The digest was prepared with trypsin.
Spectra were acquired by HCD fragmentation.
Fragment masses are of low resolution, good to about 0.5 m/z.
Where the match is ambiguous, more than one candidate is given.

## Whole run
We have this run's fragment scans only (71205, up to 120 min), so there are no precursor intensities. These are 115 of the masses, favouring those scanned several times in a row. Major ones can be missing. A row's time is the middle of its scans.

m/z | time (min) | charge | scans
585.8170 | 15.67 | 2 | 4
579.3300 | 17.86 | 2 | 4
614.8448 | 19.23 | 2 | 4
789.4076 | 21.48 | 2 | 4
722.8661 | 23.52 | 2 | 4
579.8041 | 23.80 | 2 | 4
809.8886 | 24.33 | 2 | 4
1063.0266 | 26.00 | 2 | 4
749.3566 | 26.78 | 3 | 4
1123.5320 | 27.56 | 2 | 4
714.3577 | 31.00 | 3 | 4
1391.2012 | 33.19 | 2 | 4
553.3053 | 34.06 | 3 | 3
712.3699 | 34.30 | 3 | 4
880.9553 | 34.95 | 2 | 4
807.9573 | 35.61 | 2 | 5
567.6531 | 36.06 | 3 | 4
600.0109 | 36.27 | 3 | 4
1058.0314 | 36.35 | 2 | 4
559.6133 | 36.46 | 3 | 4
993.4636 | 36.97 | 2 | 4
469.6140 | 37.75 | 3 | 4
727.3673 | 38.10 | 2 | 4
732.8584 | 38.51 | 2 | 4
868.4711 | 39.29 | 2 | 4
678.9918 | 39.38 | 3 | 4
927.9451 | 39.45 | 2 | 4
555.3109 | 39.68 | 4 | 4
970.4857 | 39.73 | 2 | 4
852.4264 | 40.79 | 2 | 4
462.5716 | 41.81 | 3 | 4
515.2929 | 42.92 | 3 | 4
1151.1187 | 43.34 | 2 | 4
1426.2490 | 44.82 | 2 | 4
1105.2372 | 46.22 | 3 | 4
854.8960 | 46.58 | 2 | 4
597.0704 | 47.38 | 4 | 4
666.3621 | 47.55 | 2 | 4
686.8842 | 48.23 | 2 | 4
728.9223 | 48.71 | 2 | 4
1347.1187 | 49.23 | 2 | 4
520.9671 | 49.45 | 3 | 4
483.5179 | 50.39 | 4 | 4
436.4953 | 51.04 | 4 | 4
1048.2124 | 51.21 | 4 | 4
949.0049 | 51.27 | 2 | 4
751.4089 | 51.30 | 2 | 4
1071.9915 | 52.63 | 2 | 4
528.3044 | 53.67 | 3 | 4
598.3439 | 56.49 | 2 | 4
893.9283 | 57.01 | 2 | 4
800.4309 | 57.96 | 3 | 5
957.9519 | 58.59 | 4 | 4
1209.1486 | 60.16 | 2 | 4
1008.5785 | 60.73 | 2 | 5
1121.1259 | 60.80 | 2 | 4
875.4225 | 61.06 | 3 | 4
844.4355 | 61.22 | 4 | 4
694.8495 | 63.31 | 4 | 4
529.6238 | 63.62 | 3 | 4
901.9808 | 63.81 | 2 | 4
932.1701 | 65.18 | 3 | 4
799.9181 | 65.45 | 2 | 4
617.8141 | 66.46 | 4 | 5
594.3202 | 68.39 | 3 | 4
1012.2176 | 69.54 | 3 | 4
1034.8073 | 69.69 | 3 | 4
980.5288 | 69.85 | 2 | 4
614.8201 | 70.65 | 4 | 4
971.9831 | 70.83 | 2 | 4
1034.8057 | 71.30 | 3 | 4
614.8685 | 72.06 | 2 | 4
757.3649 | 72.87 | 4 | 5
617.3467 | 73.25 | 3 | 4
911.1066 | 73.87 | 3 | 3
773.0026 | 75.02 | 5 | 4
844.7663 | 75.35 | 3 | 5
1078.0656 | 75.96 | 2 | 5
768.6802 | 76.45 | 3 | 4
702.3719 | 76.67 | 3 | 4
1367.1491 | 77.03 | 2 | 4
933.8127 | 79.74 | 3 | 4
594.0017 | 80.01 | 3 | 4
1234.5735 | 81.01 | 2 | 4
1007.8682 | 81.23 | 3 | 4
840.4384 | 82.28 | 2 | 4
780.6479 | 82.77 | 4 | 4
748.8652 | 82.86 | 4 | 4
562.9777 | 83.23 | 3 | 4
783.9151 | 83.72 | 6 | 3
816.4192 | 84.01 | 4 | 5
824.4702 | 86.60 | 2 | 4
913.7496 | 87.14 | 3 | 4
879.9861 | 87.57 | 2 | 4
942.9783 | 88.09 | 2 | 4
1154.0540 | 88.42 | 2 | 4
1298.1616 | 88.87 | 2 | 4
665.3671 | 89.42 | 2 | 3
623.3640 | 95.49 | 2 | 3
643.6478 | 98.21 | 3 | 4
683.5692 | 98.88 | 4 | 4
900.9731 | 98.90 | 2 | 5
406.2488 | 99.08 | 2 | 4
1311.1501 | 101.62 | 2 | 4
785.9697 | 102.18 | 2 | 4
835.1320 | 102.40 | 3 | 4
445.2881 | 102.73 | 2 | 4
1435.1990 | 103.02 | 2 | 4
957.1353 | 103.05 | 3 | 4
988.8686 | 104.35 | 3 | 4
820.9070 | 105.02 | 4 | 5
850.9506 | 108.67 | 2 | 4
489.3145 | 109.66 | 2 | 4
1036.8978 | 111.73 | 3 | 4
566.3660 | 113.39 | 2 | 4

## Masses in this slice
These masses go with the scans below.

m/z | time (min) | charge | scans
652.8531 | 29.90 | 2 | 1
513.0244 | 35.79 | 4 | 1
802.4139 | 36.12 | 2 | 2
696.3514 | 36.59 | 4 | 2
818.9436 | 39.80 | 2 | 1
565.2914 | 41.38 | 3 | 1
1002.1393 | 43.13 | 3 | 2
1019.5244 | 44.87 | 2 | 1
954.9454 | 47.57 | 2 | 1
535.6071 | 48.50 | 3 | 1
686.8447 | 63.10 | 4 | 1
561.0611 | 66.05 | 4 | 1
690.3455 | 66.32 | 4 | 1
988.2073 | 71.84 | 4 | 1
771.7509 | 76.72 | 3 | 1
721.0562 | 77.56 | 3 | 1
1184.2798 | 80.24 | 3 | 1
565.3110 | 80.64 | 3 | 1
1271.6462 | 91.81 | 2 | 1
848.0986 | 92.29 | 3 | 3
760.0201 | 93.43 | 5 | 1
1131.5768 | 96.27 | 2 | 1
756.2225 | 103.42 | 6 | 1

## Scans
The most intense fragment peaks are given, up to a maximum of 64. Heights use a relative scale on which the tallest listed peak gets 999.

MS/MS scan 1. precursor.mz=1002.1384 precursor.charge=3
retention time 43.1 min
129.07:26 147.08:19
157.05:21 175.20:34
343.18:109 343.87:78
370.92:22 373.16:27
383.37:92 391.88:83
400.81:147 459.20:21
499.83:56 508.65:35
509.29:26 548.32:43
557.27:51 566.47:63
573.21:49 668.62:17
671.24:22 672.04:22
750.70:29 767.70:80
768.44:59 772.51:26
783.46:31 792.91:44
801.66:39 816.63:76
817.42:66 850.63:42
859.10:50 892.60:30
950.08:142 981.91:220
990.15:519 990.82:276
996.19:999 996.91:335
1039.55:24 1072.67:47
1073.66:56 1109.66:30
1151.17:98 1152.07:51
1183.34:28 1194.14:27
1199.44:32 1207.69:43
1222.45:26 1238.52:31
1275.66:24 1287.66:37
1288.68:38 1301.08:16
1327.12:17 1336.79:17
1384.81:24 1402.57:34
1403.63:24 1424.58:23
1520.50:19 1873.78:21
Peptide call: TERGEPQIN(deam)FDDIELDDTDDRRPTR (prob. 45%) or TERGEPQINFDDIELDDTDDRRPTR via the M+1 peak (prob. 35%) or TERGEPQ(deam)INFDDIELDDTDDRRPTR (prob. 5%)
Peak assignments, taking the likeliest candidate: {"y_1": 175.20, "y_3": 373.16, "y_5^2": 343.18, "y_6^2": 400.81, "y_9^2": 566.47, "y_13^2": 801.66, "y_14^2": 859.10, "y_16^2": 990.15, "b_5": 573.21, "b_11": 1288.68, "b_16": 1873.78, "b_21^2": 1238.52, "y_1-18": 157.05, "y_6-17": 783.46, "y_16-17^2": 981.91, "y_20-18^2": 1207.69, "prec-18^3": 996.19}

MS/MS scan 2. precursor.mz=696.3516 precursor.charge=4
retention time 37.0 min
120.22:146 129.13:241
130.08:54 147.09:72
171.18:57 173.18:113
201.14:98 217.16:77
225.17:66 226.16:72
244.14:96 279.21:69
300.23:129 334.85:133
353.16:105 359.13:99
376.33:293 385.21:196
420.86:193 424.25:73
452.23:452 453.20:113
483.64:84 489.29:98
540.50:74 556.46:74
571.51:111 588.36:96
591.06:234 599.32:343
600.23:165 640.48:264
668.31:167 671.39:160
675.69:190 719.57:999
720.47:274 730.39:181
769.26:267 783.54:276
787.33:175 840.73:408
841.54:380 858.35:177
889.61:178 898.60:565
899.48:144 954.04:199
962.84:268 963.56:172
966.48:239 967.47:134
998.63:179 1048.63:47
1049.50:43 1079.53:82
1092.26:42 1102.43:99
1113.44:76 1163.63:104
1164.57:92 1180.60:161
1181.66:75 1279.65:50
Peptide call: HSQVFSTAEDN(deam)QSAVTIHVLQGERK (prob. 75%) or HSQVFSTAEDNQ(deam)SAVTIHVLQGERK (prob. 15%)
Positional isomers that this scan does not fully resolve.
Peak assignments, taking the likeliest candidate: {"y_1": 147.09, "y_4": 489.29, "y_6": 730.39, "y_8": 966.48, "y_9": 1079.53, "y_9^2": 540.50, "y_10": 1180.60, "y_10^2": 591.06, "y_11^2": 640.48, "y_13^2": 719.57, "y_14^2": 783.54, "y_15^2": 840.73, "y_16^2": 898.60, "y_17^2": 962.84, "y_18^2": 998.63, "b_2": 225.17, "b_3": 353.16, "b_4": 452.23, "b_5^2": 300.23, "b_7": 787.33, "b_8": 858.35, "b_10": 1102.43, "y_1-18": 129.13, "y_10-17": 1163.63, "y_16-18^2": 889.61, "y_17-18^2": 954.04, "b_6-18": 668.31, "b_7-18": 769.26, "a_4": 424.25, "b_5 or y_16^3": 599.32, "b_4 13C": 453.20, "y_8 13C": 967.47, "y_10-17 13C": 1164.57, "y_10 13C": 1181.66}

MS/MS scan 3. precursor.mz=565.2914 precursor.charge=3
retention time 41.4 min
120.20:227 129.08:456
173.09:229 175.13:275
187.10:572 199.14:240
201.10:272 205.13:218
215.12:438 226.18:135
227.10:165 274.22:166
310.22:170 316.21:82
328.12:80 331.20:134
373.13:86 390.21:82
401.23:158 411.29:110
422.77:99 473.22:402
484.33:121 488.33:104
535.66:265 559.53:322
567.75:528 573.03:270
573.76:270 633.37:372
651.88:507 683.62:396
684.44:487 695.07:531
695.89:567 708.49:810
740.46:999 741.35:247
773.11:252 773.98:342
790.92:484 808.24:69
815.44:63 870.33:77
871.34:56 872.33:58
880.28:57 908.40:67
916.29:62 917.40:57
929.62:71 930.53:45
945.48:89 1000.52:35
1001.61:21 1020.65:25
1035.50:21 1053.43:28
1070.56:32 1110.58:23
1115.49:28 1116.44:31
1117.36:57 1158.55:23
Peptide call: LTLTMPETM(ox)SIERR (prob. 98%)
Peak assignments: {"y_1": 175.13, "y_2": 331.20, "y_7": 908.40, "y_9^2": 567.75, "y_10^2": 633.37, "y_10^3": 422.77, "y_11^2": 683.62, "y_12^2": 740.46, "y_13^2": 790.92, "b_2": 215.12, "b_3": 328.12, "b_3-18": 310.22, "b_4-18": 411.29, "a_2": 187.10, "a_4": 401.23, "prec-18^3": 559.53}

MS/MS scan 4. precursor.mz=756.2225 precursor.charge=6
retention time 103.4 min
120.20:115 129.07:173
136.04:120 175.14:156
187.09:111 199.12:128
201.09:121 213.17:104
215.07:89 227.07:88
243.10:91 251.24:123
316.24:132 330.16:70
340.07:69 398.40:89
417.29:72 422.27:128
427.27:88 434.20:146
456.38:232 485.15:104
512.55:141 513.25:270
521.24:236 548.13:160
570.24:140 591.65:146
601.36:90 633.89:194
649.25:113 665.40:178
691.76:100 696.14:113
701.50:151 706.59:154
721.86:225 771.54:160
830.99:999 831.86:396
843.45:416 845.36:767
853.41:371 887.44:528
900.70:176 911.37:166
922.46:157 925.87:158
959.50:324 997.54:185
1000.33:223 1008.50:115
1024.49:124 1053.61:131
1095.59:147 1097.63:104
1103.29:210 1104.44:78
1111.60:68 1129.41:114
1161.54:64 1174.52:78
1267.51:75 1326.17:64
Peptide call: IRFTTSHPIEFTDDIIEVYRDTPELVSFLHLPVQSGSDR via the M+2 peak (prob. 99%)
Peak assignments: {"y_1": 175.14, "y_4": 434.20, "y_5": 521.24, "y_6": 649.25, "y_8": 845.36, "y_10": 1095.59, "y_13^2": 721.86, "y_14^2": 771.54, "b_3": 417.29, "b_7": 843.45, "b_7^2": 422.27, "b_9": 1053.61, "b_11^2": 665.40, "b_14^2": 830.99, "b_15^2": 887.44, "b_17^2": 1008.50, "b_24^3": 959.50, "b_5-18": 601.36, "b_8-18": 922.46, "imm. F": 120.20, "imm. Y": 136.04}

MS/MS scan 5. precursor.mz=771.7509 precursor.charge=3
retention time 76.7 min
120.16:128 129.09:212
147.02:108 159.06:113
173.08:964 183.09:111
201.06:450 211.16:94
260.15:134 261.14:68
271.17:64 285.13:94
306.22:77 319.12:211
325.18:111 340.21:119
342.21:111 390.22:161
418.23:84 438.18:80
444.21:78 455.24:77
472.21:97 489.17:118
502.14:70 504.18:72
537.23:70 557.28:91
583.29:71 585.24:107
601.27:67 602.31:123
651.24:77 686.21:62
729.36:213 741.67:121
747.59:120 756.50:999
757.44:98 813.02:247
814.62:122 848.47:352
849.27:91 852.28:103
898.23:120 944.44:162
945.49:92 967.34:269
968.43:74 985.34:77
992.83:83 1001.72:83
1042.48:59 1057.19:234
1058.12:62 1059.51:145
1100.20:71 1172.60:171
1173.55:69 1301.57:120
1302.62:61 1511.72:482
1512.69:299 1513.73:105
Peptide call: TVFGNVALPLELDNTPKDEIK (prob. 99%)
Peak assignments: {"y_1": 147.02, "y_2": 260.15, "y_4": 504.18, "y_6": 729.36, "y_8": 944.44, "y_9": 1059.51, "y_10": 1172.60, "y_11": 1301.57, "y_11^2": 651.24, "y_12^3": 472.21, "y_13": 1511.72, "y_13^2": 756.50, "y_14^2": 813.02, "y_15^2": 848.47, "y_16^2": 898.23, "y_19^2": 1057.19, "b_2": 201.06, "y_1-18": 129.09, "y_9-17": 1042.48, "y_13-18^2": 747.59, "b_2-18": 183.09, "b_5-17": 502.14, "b_6-17": 601.27, "a_2": 173.08, "imm. F": 120.16, "y_8 13C": 945.49, "y_10 13C": 1173.55, "y_11 13C": 1302.62, "y_13 13C": 1512.69}

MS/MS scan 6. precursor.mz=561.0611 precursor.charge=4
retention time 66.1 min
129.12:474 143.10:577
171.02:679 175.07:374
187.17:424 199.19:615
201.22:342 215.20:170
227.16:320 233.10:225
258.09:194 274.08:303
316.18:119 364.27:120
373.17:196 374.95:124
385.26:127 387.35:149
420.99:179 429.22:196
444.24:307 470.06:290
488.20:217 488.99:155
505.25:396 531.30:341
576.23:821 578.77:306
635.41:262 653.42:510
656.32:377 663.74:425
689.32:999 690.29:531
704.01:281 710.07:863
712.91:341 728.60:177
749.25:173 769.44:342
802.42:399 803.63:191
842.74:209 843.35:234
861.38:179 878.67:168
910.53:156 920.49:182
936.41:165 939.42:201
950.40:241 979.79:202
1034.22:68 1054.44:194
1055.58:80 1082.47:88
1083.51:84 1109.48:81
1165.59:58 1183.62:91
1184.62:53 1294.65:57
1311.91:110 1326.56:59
Peptide call: LGLSDAFLIKEN(deam)HIIASGSVR (prob. 95%)
Peak assignments: {"y_1": 175.07, "y_2": 274.08, "y_5": 505.25, "y_6": 576.23, "y_7": 689.32, "y_8": 802.42, "y_9": 939.42, "y_10": 1054.44, "y_11": 1183.62, "y_12^2": 656.32, "y_13^2": 712.91, "y_14^2": 769.44, "y_15^2": 843.35, "y_16^2": 878.67, "y_17^2": 936.41, "y_18^2": 979.79, "y_18^3": 653.42, "y_20^3": 710.07, "b_2": 171.02, "b_20^2": 1034.22, "y_5-17": 488.20, "y_11-18": 1165.59, "y_12-17": 1294.65, "a_2": 143.10, "y_13-18^2 or y_20-18^3": 704.01, "y_7 13C": 690.29, "y_11 13C": 1184.62}

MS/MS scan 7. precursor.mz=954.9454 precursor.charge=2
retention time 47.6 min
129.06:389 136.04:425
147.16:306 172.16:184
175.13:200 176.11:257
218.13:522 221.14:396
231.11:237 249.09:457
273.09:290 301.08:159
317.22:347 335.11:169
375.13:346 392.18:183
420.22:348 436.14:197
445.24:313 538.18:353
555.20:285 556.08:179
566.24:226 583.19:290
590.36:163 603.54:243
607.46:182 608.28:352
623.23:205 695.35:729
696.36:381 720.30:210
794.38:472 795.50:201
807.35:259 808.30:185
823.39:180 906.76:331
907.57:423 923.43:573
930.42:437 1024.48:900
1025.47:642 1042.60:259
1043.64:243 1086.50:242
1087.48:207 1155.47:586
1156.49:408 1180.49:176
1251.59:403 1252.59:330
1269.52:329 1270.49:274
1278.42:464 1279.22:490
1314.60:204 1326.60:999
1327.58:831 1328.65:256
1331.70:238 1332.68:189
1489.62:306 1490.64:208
Peptide call: FTGNYGNMTEVSYQVAK (prob. 99%)
Peak assignments: {"y_1": 147.16, "y_2": 218.13, "y_3": 317.22, "y_4": 445.24, "y_5": 608.28, "y_6": 695.35, "y_7": 794.38, "y_8": 923.43, "y_9": 1024.48, "y_10": 1155.47, "y_11": 1269.52, "y_12": 1326.60, "y_13": 1489.62, "b_2": 249.09, "b_4": 420.22, "b_5": 583.19, "y_1-18": 129.06, "y_5-18": 590.36, "b_2-18": 231.11, "b_5-17": 566.24, "b_6-17": 623.23, "a_2": 221.14, "a_4": 392.18, "a_5": 555.20, "imm. Y": 136.04, "y_6 13C": 696.36, "y_7 13C": 795.50, "y_9 13C": 1025.47, "y_10 13C": 1156.49, "y_11 13C": 1270.49, "y_12 13C": 1327.58, "y_13 13C": 1490.64}

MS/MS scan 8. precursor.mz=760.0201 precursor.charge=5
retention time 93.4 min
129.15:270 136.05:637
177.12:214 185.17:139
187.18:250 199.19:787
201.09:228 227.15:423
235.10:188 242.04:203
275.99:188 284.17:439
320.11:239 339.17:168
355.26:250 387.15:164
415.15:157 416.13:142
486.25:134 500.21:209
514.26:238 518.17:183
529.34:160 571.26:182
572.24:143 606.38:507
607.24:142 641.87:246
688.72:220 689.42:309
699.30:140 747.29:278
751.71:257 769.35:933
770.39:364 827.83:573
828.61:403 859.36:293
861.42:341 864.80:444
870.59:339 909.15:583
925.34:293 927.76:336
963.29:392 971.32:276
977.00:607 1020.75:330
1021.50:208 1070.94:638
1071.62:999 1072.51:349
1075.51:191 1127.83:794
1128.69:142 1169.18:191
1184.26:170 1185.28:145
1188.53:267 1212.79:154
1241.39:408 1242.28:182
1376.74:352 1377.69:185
Peptide call: LIGAPPGYVGFDQGGLLTDAVIKHPHAVLLLDEIEK (prob. 99%)
Peak assignments: {"y_2": 275.99, "y_4": 518.17, "y_7": 859.36, "y_9": 1071.62, "y_12": 1376.74, "y_18^2": 1020.75, "y_19^2": 1070.94, "y_20^2": 1127.83, "y_21^2": 1184.26, "y_22^2": 1212.79, "y_23^2": 1241.39, "y_23^3": 827.83, "y_27^3": 977.00, "b_2": 227.15, "b_3": 284.17, "b_4": 355.26, "b_7": 606.38, "b_8": 769.35, "b_10": 925.34, "y_1-18": 129.15, "y_4-18": 500.21, "a_2": 199.19, "y_25^3 or b_27^3": 909.15, "y_16^2 or b_19-18^2": 927.76, "y_17^2 or b_20-18^2": 963.29, "imm. Y": 136.05, "b_7 13C": 607.24, "b_8 13C": 770.39, "y_12 13C": 1377.69}

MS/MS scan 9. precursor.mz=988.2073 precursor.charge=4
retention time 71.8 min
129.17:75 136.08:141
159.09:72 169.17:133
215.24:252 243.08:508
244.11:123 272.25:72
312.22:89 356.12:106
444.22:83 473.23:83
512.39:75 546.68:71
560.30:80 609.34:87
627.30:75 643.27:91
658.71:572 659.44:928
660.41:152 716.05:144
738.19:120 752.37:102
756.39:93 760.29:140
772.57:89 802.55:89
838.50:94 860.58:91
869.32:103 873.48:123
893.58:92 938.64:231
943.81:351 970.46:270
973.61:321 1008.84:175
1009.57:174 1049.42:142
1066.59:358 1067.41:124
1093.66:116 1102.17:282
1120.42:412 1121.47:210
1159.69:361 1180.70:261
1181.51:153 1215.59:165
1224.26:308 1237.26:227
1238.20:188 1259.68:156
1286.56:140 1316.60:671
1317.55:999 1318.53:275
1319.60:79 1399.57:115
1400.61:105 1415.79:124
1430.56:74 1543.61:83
Peptide call: YGEQYQHDVPVNAEDADAAAEAELARQFAQ(deam)TQQQR via the M+1 peak (prob. 40%) or YGEQYQHDVPVNAEDADAAAEAELARQFAQTQQQ(deam)R via the M+1 peak (prob. 10%) or YGEQYQHDVPVN(deam)AEDADAAAEAELARQFAQTQQQR via the M+1 peak (prob. 10%) or YGEQYQHDVPVNAEDADAAAEAELARQFAQTQ(deam)QQR via the M+1 peak (prob. 10%)
Peak assignments, taking the likeliest candidate: {"y_7": 860.58, "y_14^2": 838.50, "y_16^2": 938.64, "y_17^2": 973.61, "y_18^2": 1009.57, "y_19^2": 1066.59, "y_21^2": 1159.69, "y_22^2": 1224.26, "y_24^2": 1317.55, "y_26^3": 943.81, "b_9": 1120.42, "b_10^2": 609.34, "b_11": 1316.60, "b_11^2": 658.71, "b_12": 1430.56, "b_12^2": 716.05, "b_15^2": 873.48, "y_5-17": 643.27, "y_20-18^2": 1093.66, "y_22-18^2": 1215.59, "b_6-17": 752.37, "imm. Y": 136.08, "b_9 13C": 1121.47}

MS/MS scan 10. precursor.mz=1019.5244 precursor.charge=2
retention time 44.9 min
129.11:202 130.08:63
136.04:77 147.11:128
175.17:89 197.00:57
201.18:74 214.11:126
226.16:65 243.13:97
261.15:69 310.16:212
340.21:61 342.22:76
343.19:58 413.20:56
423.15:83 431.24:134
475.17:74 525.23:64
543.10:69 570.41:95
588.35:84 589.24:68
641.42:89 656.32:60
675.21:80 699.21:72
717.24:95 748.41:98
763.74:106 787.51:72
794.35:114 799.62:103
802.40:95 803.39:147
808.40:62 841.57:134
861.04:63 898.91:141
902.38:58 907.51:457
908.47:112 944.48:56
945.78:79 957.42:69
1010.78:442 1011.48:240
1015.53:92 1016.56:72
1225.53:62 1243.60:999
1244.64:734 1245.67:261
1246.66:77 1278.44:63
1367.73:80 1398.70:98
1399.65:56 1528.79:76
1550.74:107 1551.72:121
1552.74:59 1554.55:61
Peptide call: Q(deam)IDANQGGNQRITAFIYK (prob. 45%) or QIDAN(deam)QGGNQRITAFIYK (prob. 45%)
Positional isomers that this scan does not fully resolve.
Peak assignments, taking the likeliest candidate: {"y_1": 147.11, "y_2": 310.16, "y_3": 423.15, "y_4": 570.41, "y_5": 641.42, "y_12": 1367.73, "y_13^2": 748.41, "y_16^2": 898.91, "b_2": 243.13, "b_5": 543.10, "b_15^2": 808.40, "y_1-18": 129.11, "b_2-17": 226.16, "b_3-18": 340.21, "b_5-18": 525.23, "prec-18^2": 1010.78, "imm. Y": 136.04}

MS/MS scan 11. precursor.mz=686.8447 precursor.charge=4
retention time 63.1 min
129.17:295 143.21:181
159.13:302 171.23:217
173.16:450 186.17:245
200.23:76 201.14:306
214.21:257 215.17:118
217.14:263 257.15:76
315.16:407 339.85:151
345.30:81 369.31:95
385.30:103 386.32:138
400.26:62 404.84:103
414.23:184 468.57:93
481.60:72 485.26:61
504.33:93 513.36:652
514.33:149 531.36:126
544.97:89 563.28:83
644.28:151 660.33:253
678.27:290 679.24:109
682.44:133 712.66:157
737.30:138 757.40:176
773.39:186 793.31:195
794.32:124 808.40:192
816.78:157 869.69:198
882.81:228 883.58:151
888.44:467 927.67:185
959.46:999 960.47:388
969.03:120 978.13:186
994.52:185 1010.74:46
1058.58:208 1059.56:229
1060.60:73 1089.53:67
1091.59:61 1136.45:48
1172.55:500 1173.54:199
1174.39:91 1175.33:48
Peptide call: GHQDVEAAQAEYVEKFANPFPAAVR (prob. 90%)
Peak assignments: {"y_3": 345.30, "y_3^2": 173.16, "y_5": 513.36, "y_6": 660.33, "y_7": 757.40, "y_10": 1089.53, "y_15^2": 869.69, "y_17^2": 969.03, "b_7": 737.30, "b_7^2": 369.31, "b_8": 808.40, "b_8^2": 404.84, "b_10^2": 504.33, "b_11": 1136.45, "b_18^2": 994.52, "prec-18^4": 682.44, "y_5 13C": 514.33}

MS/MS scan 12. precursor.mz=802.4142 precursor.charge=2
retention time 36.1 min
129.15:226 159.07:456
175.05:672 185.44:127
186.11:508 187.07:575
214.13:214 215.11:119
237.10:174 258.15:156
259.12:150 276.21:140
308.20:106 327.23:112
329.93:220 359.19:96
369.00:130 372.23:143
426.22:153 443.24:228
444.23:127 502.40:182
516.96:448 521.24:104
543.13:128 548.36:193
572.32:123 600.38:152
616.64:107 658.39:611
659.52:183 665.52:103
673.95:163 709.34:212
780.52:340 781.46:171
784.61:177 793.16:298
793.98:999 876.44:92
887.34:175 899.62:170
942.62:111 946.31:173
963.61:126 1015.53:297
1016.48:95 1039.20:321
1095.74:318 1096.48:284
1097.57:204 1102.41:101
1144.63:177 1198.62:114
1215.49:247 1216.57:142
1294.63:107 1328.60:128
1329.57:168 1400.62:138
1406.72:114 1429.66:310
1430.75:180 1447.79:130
Peptide call: SVANAEQMDRLLTR (prob. 99%)
Peak assignments: {"y_1": 175.05, "y_2": 276.21, "y_4": 502.40, "y_5": 658.39, "y_8^2": 516.96, "y_11^2": 673.95, "y_12^2": 709.34, "b_2": 187.07, "b_3": 258.15, "b_5": 443.24, "b_6": 572.32, "b_9": 946.31, "b_10": 1102.41, "b_11": 1215.49, "b_12": 1328.60, "b_13": 1429.66, "y_8-17": 1015.53, "y_11-17": 1329.57, "y_12-17": 1400.62, "b_5-17": 426.22, "a_2": 159.07, "b_4 or y_3-17": 372.23, "y_5 13C": 659.52, "y_8-17 13C": 1016.48, "b_11 13C": 1216.57, "b_13 13C": 1430.75}

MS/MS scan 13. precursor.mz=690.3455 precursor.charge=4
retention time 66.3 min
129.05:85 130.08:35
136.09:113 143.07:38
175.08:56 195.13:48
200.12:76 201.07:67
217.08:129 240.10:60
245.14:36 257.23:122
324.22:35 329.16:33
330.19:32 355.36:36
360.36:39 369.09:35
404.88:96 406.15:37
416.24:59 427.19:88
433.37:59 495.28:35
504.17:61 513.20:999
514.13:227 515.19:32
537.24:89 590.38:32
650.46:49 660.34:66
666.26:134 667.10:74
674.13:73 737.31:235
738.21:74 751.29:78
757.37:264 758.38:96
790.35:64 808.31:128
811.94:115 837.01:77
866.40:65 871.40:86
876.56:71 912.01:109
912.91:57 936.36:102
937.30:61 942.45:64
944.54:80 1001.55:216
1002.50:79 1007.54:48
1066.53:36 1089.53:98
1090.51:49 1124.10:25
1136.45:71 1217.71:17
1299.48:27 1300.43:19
Peptide call: no confident match

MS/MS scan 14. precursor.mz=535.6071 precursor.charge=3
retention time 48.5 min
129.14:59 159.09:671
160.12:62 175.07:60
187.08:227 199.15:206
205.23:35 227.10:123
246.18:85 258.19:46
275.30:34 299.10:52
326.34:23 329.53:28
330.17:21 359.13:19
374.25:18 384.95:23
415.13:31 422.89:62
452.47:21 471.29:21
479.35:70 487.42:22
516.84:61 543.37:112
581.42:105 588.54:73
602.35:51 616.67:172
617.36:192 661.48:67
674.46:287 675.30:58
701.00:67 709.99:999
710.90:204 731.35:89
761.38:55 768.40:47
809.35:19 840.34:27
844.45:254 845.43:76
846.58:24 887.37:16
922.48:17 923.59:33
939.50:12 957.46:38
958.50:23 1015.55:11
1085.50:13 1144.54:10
Against scan 12, this peptide measures about 0.99 Da heavier. The peaks in common include that scan's b_2, y_1 and y_8^2.
Peptide call: SVAN(deam)AEQMDRLLTR (prob. 90%)
Peak assignments: {"y_1": 175.07, "y_8^2": 516.84, "y_9^2": 581.42, "y_10^2": 616.67, "y_11^2": 674.46, "y_12^2": 709.99, "b_2": 187.08, "b_10-18^2": 543.37, "a_2": 159.09}

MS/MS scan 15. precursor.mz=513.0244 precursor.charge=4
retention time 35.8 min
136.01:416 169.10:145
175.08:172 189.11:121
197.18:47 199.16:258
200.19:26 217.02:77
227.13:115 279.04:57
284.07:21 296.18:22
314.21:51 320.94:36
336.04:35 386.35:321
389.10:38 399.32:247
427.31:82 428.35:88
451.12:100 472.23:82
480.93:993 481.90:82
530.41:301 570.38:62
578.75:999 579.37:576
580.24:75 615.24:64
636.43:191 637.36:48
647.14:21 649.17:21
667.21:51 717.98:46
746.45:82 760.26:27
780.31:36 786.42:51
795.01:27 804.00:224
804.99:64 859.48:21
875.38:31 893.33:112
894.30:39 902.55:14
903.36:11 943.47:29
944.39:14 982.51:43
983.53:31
Peptide call: LLSEN(deam)GYDPVYGARPLKR (prob. 90%)
Peak assignments: {"y_1": 175.08, "y_8^2": 480.93, "y_9^2": 530.41, "y_10^2": 578.75, "y_10^3": 386.35, "y_11^2": 636.43, "y_12^2": 717.98, "y_13^2": 746.45, "y_14^2": 804.00, "b_2": 227.13, "b_3": 314.21, "b_6": 615.24, "b_8": 893.33, "y_8-17": 943.47, "b_3-18": 296.18, "b_8-18": 875.38, "a_2": 199.16, "y_7^2 or y_3-17": 399.32, "imm. Y": 136.01, "b_8 13C": 894.30, "y_8-17 13C": 944.39}

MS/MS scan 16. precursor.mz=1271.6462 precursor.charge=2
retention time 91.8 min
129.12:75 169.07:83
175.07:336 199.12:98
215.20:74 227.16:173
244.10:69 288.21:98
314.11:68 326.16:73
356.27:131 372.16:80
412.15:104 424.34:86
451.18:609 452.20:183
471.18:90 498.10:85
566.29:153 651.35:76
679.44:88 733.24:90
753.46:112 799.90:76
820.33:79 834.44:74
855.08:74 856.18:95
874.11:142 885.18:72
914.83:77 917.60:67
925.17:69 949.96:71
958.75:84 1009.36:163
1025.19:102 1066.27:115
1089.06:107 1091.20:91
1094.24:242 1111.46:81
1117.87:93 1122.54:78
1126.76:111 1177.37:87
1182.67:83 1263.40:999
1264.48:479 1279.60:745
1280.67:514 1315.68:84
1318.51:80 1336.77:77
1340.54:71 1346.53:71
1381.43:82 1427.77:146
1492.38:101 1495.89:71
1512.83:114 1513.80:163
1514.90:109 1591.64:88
Peptide call: ILEITPERVIDFSGNYEDYLR (prob. 90%)
Peak assignments: {"y_1": 175.07, "y_2": 288.21, "y_3": 451.18, "y_4": 566.29, "y_10": 1263.40, "y_14^2": 874.11, "y_18^2": 1094.24, "b_2": 227.16, "b_3": 356.27, "b_11": 1279.60, "b_13": 1513.80, "b_13-18": 1495.89, "a_2": 199.12, "y_3 13C": 452.20, "y_10 13C": 1264.48, "b_11 13C": 1280.67, "b_13 13C": 1514.90}

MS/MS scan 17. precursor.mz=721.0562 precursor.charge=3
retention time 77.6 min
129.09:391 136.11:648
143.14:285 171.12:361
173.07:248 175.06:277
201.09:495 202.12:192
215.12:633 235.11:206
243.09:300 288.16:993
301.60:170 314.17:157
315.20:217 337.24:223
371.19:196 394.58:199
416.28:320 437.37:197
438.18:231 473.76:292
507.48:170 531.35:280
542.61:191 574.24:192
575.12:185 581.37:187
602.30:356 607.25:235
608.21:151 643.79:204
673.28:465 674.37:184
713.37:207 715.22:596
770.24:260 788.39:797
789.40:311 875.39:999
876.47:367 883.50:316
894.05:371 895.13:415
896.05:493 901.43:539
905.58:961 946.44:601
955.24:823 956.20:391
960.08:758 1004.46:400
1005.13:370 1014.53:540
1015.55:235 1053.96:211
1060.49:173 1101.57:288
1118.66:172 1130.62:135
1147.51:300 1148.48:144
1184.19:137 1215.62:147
Peptide call: EIFLRELISNASDAADKLR (prob. 99%)
Peak assignments: {"y_1": 175.06, "y_2": 288.16, "y_3": 416.28, "y_4": 531.35, "y_5": 602.30, "y_5^2": 301.60, "y_6": 673.28, "y_6^2": 337.24, "y_8": 875.39, "y_8^2": 438.18, "y_9": 946.44, "y_9^2": 473.76, "y_10": 1060.49, "y_11": 1147.51, "y_11^2": 574.24, "y_17^2": 960.08, "b_2": 243.09, "b_7": 901.43, "b_8": 1014.53, "b_9": 1101.57, "b_10": 1215.62, "b_11^2": 643.79, "a_2": 215.12, "b_6^2 or y_7^2": 394.58, "y_7 or b_6": 788.39, "prec-18^3": 715.22, "y_6 13C": 674.37, "y_8 13C": 876.47, "b_8 13C": 1015.55, "y_11 13C": 1148.48}

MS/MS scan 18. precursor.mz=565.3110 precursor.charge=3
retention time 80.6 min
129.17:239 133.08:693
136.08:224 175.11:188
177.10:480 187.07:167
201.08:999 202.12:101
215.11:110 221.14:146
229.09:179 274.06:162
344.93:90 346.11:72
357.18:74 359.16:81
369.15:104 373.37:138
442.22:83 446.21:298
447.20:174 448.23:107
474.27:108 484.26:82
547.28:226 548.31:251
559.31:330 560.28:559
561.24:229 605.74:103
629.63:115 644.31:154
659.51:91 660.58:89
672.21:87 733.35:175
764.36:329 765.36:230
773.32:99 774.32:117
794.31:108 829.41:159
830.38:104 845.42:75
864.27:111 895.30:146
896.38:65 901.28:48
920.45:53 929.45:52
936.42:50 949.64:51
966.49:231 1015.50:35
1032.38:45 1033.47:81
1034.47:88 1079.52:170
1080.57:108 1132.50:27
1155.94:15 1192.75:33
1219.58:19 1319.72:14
Peptide call: DLDGTILATGFPFKAK (prob. 99%)
Peak assignments: {"y_6^2": 369.15, "y_7": 794.31, "y_8": 895.30, "y_9": 966.49, "y_10": 1079.52, "y_11": 1192.75, "y_14^2": 733.35, "b_2": 229.09, "b_15^2": 774.32, "a_2": 201.08, "a_10": 929.45, "y_9^2 or b_5-18": 484.26, "prec-18^3": 559.31, "y_8 13C": 896.38, "y_10 13C": 1080.57}

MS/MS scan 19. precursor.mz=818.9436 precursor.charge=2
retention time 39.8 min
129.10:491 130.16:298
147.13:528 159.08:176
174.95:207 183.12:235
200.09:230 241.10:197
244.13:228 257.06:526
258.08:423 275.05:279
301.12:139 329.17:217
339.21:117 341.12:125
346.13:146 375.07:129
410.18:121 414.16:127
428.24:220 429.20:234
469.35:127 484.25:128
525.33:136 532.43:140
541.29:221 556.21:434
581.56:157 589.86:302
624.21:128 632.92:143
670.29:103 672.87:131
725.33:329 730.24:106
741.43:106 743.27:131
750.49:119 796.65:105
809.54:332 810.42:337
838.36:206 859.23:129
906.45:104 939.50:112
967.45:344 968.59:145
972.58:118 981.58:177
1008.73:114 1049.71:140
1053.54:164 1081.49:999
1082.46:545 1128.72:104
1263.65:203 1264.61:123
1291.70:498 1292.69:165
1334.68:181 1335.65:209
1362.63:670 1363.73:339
Peptide call: RAIQQQIENPLAQQ (prob. 99%)
Peak assignments: {"y_1": 147.13, "y_2": 275.05, "y_3": 346.13, "y_5": 556.21, "y_6": 670.29, "b_3": 341.12, "b_4": 469.35, "b_6": 725.33, "b_7": 838.36, "b_8": 967.45, "b_8^2": 484.25, "b_9": 1081.49, "b_9^2": 541.29, "b_10^2": 589.86, "b_11": 1291.70, "b_12": 1362.63, "y_2-18": 257.06, "y_3-17": 329.17, "a_1": 129.10, "a_2": 200.09, "a_8": 939.50, "a_9": 1053.54, "a_11": 1263.65, "a_12": 1334.68, "prec-18^2": 809.54, "b_8 13C": 968.59, "b_9 13C": 1082.46, "b_11 13C": 1292.69, "b_12 13C": 1363.73}

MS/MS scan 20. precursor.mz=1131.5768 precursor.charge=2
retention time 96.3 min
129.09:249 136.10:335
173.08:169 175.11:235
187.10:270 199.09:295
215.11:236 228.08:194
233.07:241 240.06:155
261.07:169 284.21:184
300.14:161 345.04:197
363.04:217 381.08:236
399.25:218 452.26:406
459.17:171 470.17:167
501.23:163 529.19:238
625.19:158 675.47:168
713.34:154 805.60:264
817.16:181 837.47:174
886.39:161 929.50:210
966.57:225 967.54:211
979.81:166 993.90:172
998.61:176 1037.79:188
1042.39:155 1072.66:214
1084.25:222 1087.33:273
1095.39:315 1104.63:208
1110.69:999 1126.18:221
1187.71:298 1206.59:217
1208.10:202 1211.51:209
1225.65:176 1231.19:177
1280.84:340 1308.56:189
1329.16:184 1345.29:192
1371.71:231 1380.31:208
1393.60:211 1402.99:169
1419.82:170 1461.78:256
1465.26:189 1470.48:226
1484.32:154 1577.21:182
Peptide call: MTDSN(deam)TQLSVM(ox)APVGAALLGLR (prob. 35%) or MTDSNTQ(deam)LSVM(ox)APVGAALLGLR (prob. 10%)
Positional isomers that this scan does not fully resolve.
Peak assignments, taking the likeliest candidate: {"y_1": 175.11, "y_3": 345.04, "y_7": 713.34, "y_10": 966.57, "y_11": 1037.79, "b_2": 233.07, "b_11": 1225.65, "b_13": 1393.60, "b_2-18": 215.11}

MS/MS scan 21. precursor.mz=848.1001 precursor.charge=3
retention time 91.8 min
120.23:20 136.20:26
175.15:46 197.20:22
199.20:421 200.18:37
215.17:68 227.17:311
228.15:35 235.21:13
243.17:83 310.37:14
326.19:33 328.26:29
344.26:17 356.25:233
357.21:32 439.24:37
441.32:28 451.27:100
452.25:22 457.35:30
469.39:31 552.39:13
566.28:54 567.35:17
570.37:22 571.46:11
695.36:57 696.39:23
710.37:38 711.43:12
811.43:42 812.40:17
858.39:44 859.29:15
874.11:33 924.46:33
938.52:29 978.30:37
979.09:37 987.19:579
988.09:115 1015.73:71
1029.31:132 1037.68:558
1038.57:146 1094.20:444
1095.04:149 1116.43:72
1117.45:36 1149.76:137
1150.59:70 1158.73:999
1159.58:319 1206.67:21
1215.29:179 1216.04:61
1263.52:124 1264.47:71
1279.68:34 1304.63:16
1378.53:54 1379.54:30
The same neutral mass as scan 16, at another charge and at about the same time. Shared peaks include scan 16's b_3, b_11, y_1, y_3, y_4, y_10, y_14^2 and y_18^2.
Peptide call: ILEITPERVIDFSGNYEDYLR (prob. 99%)
Peak assignments: {"y_1": 175.15, "y_3": 451.27, "y_4": 566.28, "y_5": 695.36, "y_6": 858.39, "y_8": 1029.31, "y_9": 1116.43, "y_10": 1263.52, "y_11": 1378.53, "y_14^2": 874.11, "y_15^2": 938.52, "y_16^2": 987.19, "y_17^2": 1037.68, "y_18^2": 1094.20, "y_19^2": 1158.73, "y_20^2": 1215.29, "b_2": 227.17, "b_3": 356.25, "b_4": 469.39, "b_5": 570.37, "b_11": 1279.68, "y_19-18^2": 1149.76, "a_2": 199.20, "a_3": 328.26, "a_4": 441.32, "imm. Y": 136.20, "b_3 13C": 357.21, "y_3 13C": 452.25, "y_4 13C": 567.35, "b_5 13C": 571.46, "y_5 13C": 696.39, "y_6 13C": 859.29, "y_9 13C": 1117.45, "y_10 13C": 1264.47, "y_11 13C": 1379.54}

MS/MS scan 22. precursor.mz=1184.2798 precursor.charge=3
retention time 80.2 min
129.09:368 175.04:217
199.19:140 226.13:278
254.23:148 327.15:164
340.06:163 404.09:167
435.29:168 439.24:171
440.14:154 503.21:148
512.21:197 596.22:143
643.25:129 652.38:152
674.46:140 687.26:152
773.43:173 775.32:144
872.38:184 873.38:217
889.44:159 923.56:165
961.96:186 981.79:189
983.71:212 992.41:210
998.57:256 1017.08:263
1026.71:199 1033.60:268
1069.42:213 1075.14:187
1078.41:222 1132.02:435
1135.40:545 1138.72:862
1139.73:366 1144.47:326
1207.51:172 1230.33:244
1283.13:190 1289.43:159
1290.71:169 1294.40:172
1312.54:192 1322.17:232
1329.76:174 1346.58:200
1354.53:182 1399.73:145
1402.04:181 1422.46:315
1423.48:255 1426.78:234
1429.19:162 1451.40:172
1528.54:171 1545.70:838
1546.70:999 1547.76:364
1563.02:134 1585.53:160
Peptide call: no confident match

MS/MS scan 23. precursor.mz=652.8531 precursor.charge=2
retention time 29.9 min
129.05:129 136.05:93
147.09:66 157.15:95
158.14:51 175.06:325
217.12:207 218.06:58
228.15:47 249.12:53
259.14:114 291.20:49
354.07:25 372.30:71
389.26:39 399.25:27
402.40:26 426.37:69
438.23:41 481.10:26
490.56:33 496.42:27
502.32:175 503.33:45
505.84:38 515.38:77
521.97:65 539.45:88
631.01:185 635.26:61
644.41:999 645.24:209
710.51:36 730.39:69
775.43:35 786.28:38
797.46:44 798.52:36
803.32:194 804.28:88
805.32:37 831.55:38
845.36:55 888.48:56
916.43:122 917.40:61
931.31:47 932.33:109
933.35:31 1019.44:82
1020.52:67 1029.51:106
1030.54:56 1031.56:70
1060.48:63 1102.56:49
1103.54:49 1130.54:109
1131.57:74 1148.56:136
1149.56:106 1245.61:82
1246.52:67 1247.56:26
Peptide call: REMGTVELLTR (prob. 99%)
Peak assignments: {"y_1": 175.06, "y_4": 502.32, "y_6": 730.39, "y_7": 831.55, "y_8": 888.48, "y_9": 1019.44, "y_10": 1148.56, "b_7": 803.32, "b_8": 916.43, "b_9": 1029.51, "b_10": 1130.54, "y_1-18": 157.15, "y_2-17": 259.14, "b_3-18": 399.25, "b_7-17": 786.28, "a_1": 129.05, "a_7": 775.43, "a_10": 1102.56, "y_4 13C": 503.33, "b_7 13C": 804.28, "b_8 13C": 917.40, "y_9 13C": 1020.52, "b_9 13C": 1030.54, "y_10 13C": 1149.56}

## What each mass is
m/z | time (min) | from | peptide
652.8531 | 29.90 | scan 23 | REMGTVELLTR
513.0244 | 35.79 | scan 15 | LLSEN(deam)GYDPVYGARPLKR
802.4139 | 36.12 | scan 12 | SVANAEQMDRLLTR
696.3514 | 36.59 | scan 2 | HSQVFSTAEDN(deam)QSAVTIHVLQGERK (site uncertain)
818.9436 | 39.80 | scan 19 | RAIQQQIENPLAQQ
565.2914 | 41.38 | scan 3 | LTLTMPETM(ox)SIERR
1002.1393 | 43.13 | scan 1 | TERGEPQIN(deam)FDDIELDDTDDRRPTR (modification uncertain)
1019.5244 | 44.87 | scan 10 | Q(deam)IDANQGGNQRITAFIYK (site uncertain)
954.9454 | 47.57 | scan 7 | FTGNYGNMTEVSYQVAK
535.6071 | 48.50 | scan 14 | SVAN(deam)AEQMDRLLTR
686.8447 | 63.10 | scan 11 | GHQDVEAAQAEYVEKFANPFPAAVR
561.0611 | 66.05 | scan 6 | LGLSDAFLIKEN(deam)HIIASGSVR
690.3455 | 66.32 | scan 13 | not assigned
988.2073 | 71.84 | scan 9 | YGEQYQHDVPVNAEDADAAAEAELARQFAQ(deam)TQQQR via the M+1 peak (only a guess)
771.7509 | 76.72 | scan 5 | TVFGNVALPLELDNTPKDEIK
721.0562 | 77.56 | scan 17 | EIFLRELISNASDAADKLR
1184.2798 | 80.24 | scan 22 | not assigned
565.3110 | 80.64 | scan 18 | DLDGTILATGFPFKAK
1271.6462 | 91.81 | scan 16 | ILEITPERVIDFSGNYEDYLR
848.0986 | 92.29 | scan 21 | ILEITPERVIDFSGNYEDYLR
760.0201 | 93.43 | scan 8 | LIGAPPGYVGFDQGGLLTDAVIKHPHAVLLLDEIEK
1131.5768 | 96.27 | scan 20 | MTDSN(deam)TQLSVM(ox)APVGAALLGLR (only a guess)
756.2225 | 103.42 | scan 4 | IRFTTSHPIEFTDDIIEVYRDTPELVSFLHLPVQSGSDR via the M+2 peak